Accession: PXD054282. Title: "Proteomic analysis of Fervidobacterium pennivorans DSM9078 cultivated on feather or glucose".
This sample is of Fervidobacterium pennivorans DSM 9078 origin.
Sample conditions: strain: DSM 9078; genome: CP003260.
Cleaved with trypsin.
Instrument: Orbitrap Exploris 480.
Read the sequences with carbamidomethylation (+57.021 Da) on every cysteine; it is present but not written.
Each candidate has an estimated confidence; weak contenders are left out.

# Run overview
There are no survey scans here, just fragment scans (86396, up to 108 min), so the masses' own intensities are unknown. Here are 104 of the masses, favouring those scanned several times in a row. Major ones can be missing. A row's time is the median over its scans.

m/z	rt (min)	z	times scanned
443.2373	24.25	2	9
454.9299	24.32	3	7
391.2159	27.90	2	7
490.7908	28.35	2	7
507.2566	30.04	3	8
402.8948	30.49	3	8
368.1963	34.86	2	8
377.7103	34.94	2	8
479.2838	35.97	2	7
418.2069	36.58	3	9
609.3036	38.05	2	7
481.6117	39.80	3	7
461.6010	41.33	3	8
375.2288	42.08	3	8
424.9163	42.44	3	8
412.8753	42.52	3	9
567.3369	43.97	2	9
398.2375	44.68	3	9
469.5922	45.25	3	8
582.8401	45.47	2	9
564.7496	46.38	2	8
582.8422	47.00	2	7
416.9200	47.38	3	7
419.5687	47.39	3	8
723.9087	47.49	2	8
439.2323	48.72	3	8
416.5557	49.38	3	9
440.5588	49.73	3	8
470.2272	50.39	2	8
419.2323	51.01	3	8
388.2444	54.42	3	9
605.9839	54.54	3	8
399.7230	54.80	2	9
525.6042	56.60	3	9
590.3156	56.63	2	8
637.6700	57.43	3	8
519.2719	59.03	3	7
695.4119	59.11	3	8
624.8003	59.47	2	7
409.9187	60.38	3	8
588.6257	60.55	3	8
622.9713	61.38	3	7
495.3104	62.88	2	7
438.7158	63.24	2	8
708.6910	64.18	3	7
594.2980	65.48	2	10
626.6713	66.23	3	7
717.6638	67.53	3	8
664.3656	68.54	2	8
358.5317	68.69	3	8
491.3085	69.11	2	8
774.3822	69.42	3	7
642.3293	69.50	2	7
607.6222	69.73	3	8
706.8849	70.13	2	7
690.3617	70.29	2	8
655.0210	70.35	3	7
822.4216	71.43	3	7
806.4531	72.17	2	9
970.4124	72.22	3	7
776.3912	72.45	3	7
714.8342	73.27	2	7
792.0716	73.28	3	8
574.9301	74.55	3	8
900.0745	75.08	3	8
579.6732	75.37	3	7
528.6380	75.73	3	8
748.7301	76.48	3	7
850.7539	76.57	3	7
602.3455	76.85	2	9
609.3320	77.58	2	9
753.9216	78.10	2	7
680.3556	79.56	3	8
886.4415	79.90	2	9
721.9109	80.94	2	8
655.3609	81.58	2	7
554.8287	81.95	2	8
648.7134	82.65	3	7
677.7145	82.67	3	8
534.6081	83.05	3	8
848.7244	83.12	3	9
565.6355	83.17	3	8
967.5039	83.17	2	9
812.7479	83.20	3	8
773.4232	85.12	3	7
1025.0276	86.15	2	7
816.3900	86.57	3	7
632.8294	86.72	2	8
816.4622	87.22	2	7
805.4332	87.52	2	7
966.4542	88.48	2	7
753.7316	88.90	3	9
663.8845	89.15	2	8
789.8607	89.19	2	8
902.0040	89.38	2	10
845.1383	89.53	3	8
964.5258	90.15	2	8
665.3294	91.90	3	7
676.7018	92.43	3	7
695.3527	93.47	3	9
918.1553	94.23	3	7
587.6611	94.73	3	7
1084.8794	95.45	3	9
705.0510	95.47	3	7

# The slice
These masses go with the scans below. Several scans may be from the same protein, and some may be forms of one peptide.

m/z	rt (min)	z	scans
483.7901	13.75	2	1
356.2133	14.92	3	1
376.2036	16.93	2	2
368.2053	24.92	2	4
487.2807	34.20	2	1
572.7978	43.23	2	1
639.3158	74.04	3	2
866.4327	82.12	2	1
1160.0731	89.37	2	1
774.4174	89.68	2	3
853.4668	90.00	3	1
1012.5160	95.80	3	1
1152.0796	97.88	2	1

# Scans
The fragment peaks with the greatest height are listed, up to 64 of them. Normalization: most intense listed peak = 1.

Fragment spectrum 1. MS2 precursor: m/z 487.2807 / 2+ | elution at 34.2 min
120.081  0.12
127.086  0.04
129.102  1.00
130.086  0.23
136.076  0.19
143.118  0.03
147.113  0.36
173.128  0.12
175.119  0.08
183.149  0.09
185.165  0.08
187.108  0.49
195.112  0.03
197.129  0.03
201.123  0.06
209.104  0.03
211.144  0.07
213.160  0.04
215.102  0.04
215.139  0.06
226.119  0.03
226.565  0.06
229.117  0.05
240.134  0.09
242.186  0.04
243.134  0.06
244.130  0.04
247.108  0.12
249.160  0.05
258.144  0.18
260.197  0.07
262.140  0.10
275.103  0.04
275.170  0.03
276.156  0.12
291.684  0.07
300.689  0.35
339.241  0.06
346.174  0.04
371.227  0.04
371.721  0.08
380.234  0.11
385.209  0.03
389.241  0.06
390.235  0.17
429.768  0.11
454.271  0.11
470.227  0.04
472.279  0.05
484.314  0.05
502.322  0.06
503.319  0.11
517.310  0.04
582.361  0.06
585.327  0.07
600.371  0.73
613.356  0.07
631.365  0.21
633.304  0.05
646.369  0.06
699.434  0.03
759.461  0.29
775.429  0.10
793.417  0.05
Proposed sequence: DVKELIEK
Assignment confidence: 99%
From: Phosphoglucosamine mutase (glmM, H9UDB5)
Peak annotations: 129.102 y1-H2O, 130.086 y1-NH3, 147.113 y1, 187.108 a2, 215.102 b2, 258.144 y2-H2O, 276.156 y2, 371.227 y3-H2O, 371.721 y6-NH3(2+), 380.234 y6(2+), 389.241 y3, 429.768 y7(2+), 484.314 y4-H2O, 502.322 y4, 585.327 b5, 613.356 y5-H2O, 631.365 y5, 759.461 y6

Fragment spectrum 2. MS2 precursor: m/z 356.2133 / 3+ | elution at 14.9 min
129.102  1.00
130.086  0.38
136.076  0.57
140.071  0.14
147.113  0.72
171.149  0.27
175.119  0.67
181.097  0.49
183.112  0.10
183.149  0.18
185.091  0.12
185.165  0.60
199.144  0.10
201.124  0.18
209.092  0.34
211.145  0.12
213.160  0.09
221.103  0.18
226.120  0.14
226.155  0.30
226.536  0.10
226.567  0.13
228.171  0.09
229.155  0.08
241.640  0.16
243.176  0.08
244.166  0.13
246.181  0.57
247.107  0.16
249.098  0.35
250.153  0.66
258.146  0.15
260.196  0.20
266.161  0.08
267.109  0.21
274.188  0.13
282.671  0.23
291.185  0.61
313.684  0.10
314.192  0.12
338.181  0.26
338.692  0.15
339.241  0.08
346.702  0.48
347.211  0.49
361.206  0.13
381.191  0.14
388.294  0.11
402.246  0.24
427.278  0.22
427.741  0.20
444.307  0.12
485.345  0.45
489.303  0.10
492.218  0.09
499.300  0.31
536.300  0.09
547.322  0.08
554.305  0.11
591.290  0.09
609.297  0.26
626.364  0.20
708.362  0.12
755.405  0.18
Proposed sequence: LVVEHKDVK
Assignment confidence: 99%
From: Phosphoglucosamine mutase (glmM, H9UDB5)
Peak annotations: 129.102 y1-H2O, 130.086 y1-NH3, 147.113 y1, 185.165 a2, 213.160 b2, 228.171 y2-H2O, 229.155 y2-NH3, 246.181 y2, 313.684 y5(2+), 361.206 y3, 381.191 internal HKD, 427.741 y7(2+), 489.303 y4, 626.364 y5, 755.405 y6

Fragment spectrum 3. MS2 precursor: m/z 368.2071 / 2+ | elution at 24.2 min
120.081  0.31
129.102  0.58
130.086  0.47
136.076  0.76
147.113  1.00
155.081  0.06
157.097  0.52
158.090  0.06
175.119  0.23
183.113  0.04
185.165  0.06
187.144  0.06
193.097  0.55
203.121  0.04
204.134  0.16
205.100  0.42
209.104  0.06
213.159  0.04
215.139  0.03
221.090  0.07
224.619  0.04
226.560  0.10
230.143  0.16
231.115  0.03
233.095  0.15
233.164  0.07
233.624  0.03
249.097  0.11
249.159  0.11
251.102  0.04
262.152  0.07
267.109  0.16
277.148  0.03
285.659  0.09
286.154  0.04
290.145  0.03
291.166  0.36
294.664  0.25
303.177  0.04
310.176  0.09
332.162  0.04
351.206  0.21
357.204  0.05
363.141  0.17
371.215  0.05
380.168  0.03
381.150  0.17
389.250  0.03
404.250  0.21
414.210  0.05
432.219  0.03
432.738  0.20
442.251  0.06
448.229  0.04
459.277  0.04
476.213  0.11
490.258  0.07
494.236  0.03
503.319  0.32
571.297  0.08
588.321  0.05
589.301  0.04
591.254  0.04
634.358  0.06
Proposed sequence: TMVLSGK
Assignment confidence: 99%
From: Phosphoglucosamine mutase (glmM, H9UDB5)
Peak annotations: 129.102 y1-H2O, 130.086 y1-NH3, 147.113 y1, 204.134 y2, 205.100 a2, 233.095 b2, 291.166 y3, 332.162 b3, 404.250 y4, 503.319 y5, 589.301 b6, 634.358 y6

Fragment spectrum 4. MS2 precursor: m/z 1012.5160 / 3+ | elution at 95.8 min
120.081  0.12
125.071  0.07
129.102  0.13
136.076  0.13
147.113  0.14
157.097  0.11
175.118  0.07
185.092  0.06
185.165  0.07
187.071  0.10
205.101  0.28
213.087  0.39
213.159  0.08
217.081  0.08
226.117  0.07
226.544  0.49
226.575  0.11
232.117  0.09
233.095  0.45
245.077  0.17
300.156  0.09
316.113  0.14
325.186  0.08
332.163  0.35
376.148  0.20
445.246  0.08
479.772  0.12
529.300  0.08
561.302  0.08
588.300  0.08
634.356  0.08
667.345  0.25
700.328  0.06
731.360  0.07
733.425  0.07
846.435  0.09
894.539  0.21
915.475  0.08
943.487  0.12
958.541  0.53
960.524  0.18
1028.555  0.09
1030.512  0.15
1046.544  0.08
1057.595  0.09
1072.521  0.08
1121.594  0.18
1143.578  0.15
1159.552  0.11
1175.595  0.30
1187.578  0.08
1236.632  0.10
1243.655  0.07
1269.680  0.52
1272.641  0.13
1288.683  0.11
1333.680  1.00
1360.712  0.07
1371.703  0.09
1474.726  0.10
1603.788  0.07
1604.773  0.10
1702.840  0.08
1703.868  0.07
Relative to scan 3, this peptide measures about 2300.13 Da heavier. Shared peaks include scan 3's b2, b3 and y1.
Proposed sequence: TMVLSGKELSELADEVPDYPQVM[Oxidation]LNIK
Assignment confidence: 99%
From: Phosphoglucosamine mutase (glmM, H9UDB5)
Peak annotations: 129.102 y1-H2O, 136.076 imm. Y, 147.113 y1, 185.092 internal PD-CO, 185.165 internal VL-CO, 187.071 internal AD, 205.101 a2, 213.087 internal PD, 213.159 internal VL, 217.081 internal SE, 226.117 internal PQ, 233.095 b2, 245.077 internal DE, 300.156 internal LAD, 316.113 internal ADE, 325.186 internal PQV, 332.163 b3, 376.148 internal PDY, 445.246 b4, 479.772 y8(2+), 529.300 y9-CH4SO(2+), 561.302 y9(2+), 588.300 b11(2+), 634.356 y5, 667.345 y11(2+), 700.328 internal PDYPQV, 733.425 y6, 846.435 b8, 894.539 y8-CH4SO, 958.541 y8, 1028.555 b10-H2O, 1046.544 b10, 1057.595 y9-CH4SO, 1121.594 y9, 1175.595 b11, 1236.632 y10, 1269.680 y11-CH4SO, 1288.683 b12, 1333.680 y11, 1474.726 b14, 1603.788 b15, 1702.840 b16

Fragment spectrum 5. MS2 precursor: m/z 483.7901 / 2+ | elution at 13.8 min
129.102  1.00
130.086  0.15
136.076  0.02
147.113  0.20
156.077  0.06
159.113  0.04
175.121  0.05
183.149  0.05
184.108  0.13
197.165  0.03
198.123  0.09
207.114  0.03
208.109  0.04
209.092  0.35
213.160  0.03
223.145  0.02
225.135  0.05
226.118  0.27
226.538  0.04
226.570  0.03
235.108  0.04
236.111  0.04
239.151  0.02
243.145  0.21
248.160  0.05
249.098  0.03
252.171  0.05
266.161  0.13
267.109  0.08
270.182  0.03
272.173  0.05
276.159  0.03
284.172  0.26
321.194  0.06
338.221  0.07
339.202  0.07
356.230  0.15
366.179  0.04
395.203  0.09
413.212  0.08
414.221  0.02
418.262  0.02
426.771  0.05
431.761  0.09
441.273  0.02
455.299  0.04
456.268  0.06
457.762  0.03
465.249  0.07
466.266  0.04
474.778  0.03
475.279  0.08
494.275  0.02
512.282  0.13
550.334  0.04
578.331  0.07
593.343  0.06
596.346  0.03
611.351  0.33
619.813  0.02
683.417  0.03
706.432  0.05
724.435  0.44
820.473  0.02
Proposed sequence: NKLVVEHK
Assignment confidence: 99%
From: Phosphoglucosamine mutase (glmM, H9UDB5)
Peak annotations: 129.102 y1-H2O, 130.086 y1-NH3, 147.113 y1, 213.160 internal LV, 225.135 b2-H2O, 226.118 b2-NH3, 243.145 b2, 249.098 internal EH-H2O, 266.161 y2-H2O, 267.109 internal EH, 284.172 y2, 338.221 b3-H2O, 339.202 b3-NH3, 356.230 b3, 366.179 internal VEH, 395.203 y3-H2O, 413.212 y3, 426.771 y7(2+), 441.273 internal LVVE, 455.299 b4, 465.249 internal VVEH, 475.279 prec-NH3(2+), 494.275 y4-H2O, 512.282 y4, 593.343 y5-H2O, 611.351 y5, 724.435 y6, 820.473 b7

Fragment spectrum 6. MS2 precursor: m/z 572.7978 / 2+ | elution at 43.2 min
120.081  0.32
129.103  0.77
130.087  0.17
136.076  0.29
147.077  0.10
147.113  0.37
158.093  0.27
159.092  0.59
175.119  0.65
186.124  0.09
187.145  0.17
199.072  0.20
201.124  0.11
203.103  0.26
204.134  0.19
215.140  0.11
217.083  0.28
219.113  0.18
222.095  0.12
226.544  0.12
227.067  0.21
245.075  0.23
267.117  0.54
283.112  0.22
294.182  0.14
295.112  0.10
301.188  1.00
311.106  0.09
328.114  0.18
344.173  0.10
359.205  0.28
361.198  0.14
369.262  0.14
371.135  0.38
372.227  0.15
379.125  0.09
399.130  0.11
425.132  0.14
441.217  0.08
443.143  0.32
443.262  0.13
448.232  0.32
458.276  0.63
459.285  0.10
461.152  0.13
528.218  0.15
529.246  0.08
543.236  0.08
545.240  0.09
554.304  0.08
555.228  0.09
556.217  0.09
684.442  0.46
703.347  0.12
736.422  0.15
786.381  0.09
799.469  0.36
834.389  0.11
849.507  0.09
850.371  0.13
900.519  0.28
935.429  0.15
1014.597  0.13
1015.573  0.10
Proposed sequence: EDTDIIVRPS
Assignment confidence: 99%
From: Phosphoglucosamine mutase (glmM, H9UDB5)
Peak annotations: 203.103 y2, 217.083 a2, 227.067 b2-H2O, 245.075 b2, 328.114 b3-H2O, 359.205 y3, 369.262 internal IVR, 443.143 b4-H2O, 458.276 y4, 461.152 b4, 684.442 y6, 786.381 b7, 799.469 y7, 900.519 y8

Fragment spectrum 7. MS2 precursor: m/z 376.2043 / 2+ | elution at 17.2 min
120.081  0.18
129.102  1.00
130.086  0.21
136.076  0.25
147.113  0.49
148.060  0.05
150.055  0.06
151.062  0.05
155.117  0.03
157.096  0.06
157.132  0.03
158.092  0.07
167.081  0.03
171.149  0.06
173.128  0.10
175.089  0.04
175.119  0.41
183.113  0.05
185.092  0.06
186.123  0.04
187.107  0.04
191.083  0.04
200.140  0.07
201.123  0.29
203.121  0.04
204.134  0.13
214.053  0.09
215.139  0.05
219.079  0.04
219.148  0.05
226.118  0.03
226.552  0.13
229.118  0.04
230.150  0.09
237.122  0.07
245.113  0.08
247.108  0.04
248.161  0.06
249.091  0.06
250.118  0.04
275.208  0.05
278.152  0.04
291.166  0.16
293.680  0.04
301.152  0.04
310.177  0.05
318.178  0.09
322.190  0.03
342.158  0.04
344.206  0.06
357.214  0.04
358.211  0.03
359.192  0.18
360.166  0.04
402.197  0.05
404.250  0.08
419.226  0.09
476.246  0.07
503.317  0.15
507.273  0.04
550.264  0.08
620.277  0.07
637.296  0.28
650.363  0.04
Relative to scan 3, the neutral mass is about 15.99 Da heavier. Shared peaks include that scan's y1, y2, y3, y4 and y5. Shifted by that mass: that scan's b2 to 249.091.
Proposed sequence: TM[Oxidation]VLSGK
Assignment confidence: 99%
From: Phosphoglucosamine mutase (glmM, H9UDB5)
Peak annotations: 129.102 y1-H2O, 130.086 y1-NH3, 147.113 y1, 185.092 b2-CH4SO, 186.123 y2-H2O, 187.107 y2-NH3, 204.134 y2, 249.091 b2, 291.166 y3, 344.206 prec-CH4SO(2+), 357.214 internal VLSG, 404.250 y4, 503.317 y5

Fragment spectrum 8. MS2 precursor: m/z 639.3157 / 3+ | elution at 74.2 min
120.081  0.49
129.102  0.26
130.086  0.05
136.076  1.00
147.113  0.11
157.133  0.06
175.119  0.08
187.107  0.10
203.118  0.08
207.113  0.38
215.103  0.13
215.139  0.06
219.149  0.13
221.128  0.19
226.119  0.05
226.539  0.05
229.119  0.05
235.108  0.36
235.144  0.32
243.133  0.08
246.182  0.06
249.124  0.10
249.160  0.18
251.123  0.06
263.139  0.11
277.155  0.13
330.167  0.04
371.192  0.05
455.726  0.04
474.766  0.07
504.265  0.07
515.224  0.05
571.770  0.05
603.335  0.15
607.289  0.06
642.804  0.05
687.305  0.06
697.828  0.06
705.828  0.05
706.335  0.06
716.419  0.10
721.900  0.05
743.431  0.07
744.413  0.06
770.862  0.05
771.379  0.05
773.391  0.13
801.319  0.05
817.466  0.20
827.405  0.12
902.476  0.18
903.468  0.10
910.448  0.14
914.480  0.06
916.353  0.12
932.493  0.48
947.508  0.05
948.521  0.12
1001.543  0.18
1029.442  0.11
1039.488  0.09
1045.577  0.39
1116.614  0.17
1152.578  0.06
Proposed sequence: YVLEQMLEHGANLGGER
Assignment confidence: 99%
From: Phosphoglucosamine mutase (glmM, H9UDB5)
Peak annotations: 136.076 imm. Y, 175.119 y1, 235.144 a2, 263.139 b2, 371.192 internal LEQ, 455.726 y9(2+), 697.828 y13-NH3(2+), 706.335 y13(2+), 770.862 y14(2+), 773.391 y8, 827.405 y15(2+), 910.448 y9, 1039.488 y10, 1152.578 y11

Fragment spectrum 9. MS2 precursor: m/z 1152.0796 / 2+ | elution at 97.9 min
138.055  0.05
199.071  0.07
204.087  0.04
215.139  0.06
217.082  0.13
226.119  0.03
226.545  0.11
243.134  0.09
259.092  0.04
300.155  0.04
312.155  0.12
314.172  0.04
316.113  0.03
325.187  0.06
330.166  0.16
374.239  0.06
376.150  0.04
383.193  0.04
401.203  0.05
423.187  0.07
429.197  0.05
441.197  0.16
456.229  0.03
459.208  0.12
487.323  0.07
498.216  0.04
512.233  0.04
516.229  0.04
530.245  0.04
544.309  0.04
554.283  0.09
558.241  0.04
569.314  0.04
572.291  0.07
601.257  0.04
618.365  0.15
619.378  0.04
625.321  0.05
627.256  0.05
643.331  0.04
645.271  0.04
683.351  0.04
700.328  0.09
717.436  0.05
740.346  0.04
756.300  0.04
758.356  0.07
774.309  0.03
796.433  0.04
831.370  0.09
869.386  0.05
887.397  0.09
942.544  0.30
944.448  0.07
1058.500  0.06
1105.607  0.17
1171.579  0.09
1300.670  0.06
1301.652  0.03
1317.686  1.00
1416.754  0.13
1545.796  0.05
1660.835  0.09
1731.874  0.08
Proposed sequence: ELSELADEVPDYPQVMLNIK
Assignment confidence: 99%
From: Phosphoglucosamine mutase (glmM, H9UDB5)
Peak annotations: 199.071 internal SE-H2O, 215.139 a2, 217.082 internal SE, 226.119 internal PQ, 243.134 b2, 300.155 internal LAD, 312.155 b3-H2O, 314.172 internal ELA, 316.113 internal ADE, 325.187 internal PQV, 330.166 b3, 374.239 y3, 376.150 internal PDY, 401.203 internal SELA, 429.197 internal ELAD, 441.197 b4-H2O, 456.229 internal PQVM, 459.208 b4, 487.323 y4, 554.283 b5-H2O, 569.314 internal PQVML, 572.291 b5, 601.257 internal PDYPQ, 618.365 y5, 625.321 b6-H2O, 643.331 b6, 683.351 internal PQVMLN, 700.328 internal PDYPQV, 717.436 y6, 740.346 b7-H2O, 758.356 b7, 869.386 b8-H2O, 887.397 b8, 942.544 y8, 1105.607 y9, 1300.670 y11-NH3, 1317.686 y11, 1416.754 y12, 1545.796 y13, 1660.835 y14, 1731.874 y15

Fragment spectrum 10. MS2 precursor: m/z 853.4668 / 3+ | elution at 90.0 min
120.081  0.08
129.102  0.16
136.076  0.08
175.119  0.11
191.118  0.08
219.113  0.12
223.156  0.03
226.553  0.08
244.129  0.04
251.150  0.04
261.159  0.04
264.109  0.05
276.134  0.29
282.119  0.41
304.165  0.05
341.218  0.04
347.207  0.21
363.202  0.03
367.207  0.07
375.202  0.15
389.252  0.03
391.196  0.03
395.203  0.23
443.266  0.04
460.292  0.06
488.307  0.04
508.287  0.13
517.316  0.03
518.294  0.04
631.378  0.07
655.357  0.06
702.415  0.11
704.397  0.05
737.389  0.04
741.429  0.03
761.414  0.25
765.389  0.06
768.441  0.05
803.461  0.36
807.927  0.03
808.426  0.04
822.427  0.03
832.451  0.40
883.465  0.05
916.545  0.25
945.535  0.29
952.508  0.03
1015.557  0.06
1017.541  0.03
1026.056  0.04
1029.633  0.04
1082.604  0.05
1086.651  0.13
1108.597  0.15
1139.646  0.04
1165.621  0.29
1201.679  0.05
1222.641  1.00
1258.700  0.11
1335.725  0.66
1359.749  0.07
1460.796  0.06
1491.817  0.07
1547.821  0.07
Proposed sequence: SGHIIFLDKSTTGDGLITALETIR
Assignment confidence: 99%
From: Phosphoglucosamine mutase (glmM, H9UDB5)
Peak annotations: 120.081 imm. F, 175.119 y1, 264.109 b3-H2O, 282.119 b3, 367.207 a4, 389.252 y3, 395.203 b4, 508.287 b5, 518.294 y4, 631.378 y5, 655.357 b6, 702.415 y6, 765.389 b15(2+), 768.441 b7, 803.461 y7, 883.465 b8, 916.545 y8, 1017.541 y19-NH3(2+), 1026.056 y19(2+), 1029.633 y9, 1082.604 y20(2+), 1086.651 y10, 1201.679 y11, 1258.700 y12, 1359.749 y13, 1460.796 y14, 1547.821 y15

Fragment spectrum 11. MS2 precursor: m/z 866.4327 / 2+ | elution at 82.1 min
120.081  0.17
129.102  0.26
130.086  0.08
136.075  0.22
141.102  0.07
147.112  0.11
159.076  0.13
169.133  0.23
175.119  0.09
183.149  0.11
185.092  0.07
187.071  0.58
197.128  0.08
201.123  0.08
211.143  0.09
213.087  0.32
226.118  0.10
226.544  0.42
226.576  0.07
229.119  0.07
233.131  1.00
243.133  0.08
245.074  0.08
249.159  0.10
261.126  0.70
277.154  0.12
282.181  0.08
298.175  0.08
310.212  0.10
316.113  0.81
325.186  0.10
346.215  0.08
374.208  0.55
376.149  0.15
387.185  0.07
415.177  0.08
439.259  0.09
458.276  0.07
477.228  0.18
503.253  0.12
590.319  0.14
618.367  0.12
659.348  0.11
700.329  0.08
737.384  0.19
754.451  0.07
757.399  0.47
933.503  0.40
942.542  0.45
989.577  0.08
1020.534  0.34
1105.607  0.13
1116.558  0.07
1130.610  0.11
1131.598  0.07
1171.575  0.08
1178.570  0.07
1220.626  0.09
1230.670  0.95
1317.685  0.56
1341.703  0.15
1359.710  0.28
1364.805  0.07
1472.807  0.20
Against scan 9, this peptide measures about 571.29 Da lighter. Recurring here: that scan's y5, y8, y9 and y11.
Proposed sequence: ADEVPDYPQVMLNIK
Assignment confidence: 99%
From: Phosphoglucosamine mutase (glmM, H9UDB5)
Peak annotations: 129.102 y1-H2O, 130.086 y1-NH3, 136.075 imm. Y, 147.112 y1, 159.076 a2, 187.071 b2, 316.113 b3, 325.186 internal PQV, 376.149 internal PDY, 387.185 a4, 415.177 b4, 618.367 y5, 659.348 y11(2+), 700.329 internal PDYPQV, 942.542 y8, 1105.607 y9, 1220.626 y10, 1317.685 y11

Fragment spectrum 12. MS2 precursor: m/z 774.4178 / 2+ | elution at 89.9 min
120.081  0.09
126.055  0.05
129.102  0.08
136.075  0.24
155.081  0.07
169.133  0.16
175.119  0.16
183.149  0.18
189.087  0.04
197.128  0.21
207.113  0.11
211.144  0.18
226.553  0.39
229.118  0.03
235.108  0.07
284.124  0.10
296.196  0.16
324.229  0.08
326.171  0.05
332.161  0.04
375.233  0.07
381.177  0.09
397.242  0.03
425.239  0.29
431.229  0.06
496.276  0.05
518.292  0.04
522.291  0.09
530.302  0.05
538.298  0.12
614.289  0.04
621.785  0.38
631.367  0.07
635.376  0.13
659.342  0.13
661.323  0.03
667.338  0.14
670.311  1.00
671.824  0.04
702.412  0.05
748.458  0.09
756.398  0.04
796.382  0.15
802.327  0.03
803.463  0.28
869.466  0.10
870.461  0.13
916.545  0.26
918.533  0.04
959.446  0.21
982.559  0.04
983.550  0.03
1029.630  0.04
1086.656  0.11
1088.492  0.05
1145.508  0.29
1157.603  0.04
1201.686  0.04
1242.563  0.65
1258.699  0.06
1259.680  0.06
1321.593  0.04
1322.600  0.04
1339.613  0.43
Against scan 10, the neutral mass is about 1010.56 Da lighter. Recurring here: that scan's y4, y6, y7, y8, y9, y10, y11 and y12.
Proposed sequence: STTGDGLITALETIR
Assignment confidence: 90%
From: Phosphoglucosamine mutase (glmM, H9UDB5)
Peak annotations: 175.119 y1, 189.087 b2, 518.292 y4, 702.412 y6, 803.463 y7, 916.545 y8, 1029.630 y9, 1086.656 y10, 1201.686 y11, 1258.699 y12
Likely co-fragmented peptide: YAPVVEPILPPGEYEEYSLR (3+, m/z 774.39): 235.108 b2, 332.161 b3, 375.233 y3, 431.229 b4, 538.298 y4, 659.342 b6, 667.338 y5, 796.382 y6, 959.446 y7, 982.559 b9, 1088.492 y8, 1145.508 y9, 1242.563 y10, 1339.613 y11

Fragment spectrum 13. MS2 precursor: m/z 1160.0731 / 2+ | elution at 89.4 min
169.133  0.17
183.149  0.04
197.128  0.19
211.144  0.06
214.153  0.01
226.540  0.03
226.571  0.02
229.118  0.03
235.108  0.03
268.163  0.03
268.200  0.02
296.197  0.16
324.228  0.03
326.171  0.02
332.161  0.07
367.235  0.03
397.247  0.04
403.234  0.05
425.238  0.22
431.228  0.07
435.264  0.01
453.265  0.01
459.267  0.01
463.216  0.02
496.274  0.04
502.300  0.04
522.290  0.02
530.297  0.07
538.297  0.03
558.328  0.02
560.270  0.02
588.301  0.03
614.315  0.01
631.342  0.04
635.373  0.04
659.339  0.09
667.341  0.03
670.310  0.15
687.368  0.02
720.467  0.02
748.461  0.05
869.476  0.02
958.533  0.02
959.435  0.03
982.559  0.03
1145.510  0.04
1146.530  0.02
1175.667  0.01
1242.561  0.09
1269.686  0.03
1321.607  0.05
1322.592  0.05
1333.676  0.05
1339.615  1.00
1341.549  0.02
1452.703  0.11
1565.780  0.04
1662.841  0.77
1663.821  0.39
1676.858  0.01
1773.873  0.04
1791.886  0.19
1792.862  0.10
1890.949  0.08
Compared with scan 4, this peptide measures about 716.39 Da lighter. Recurring here: that scan's y8, y11 and y11(2+).
Proposed sequence: ELSELADEVPDYPQVM[Oxidation]LNIK
Assignment confidence: 55%
From: Phosphoglucosamine mutase (glmM, H9UDB5), if the peptide is right
Peak annotations: 667.341 y11(2+), 958.533 y8, 1269.686 y11-CH4SO, 1333.676 y11

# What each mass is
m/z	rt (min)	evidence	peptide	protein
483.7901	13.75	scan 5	NKLVVEHK	glmM
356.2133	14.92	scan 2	LVVEHKDVK	glmM
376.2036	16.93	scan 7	TM[Oxidation]VLSGK	glmM
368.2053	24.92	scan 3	TMVLSGK	glmM
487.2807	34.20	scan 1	DVKELIEK	glmM
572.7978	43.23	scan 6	EDTDIIVRPS	glmM
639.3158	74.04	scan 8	YVLEQMLEHGANLGGER	glmM
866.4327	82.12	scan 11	ADEVPDYPQVMLNIK	glmM
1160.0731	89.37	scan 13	ELSELADEVPDYPQVM[Oxidation]LNIK (uncertain)	glmM, if the peptide is right
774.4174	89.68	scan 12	STTGDGLITALETIR	glmM
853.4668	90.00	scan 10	SGHIIFLDKSTTGDGLITALETIR	glmM
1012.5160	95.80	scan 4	TMVLSGKELSELADEVPDYPQVM[Oxidation]LNIK	glmM
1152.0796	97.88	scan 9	ELSELADEVPDYPQVMLNIK	glmM

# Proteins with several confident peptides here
- Scans 1, 2, 3, 4, 5, 6, 7, 8, 9, 10, 11 and 12: 11 peptides of Phosphoglucosamine mutase (glmM, H9UDB5). These scans cover residues 297-364, 367-382 and 386-395 of its 434 residues. Scan 13 may belong here too.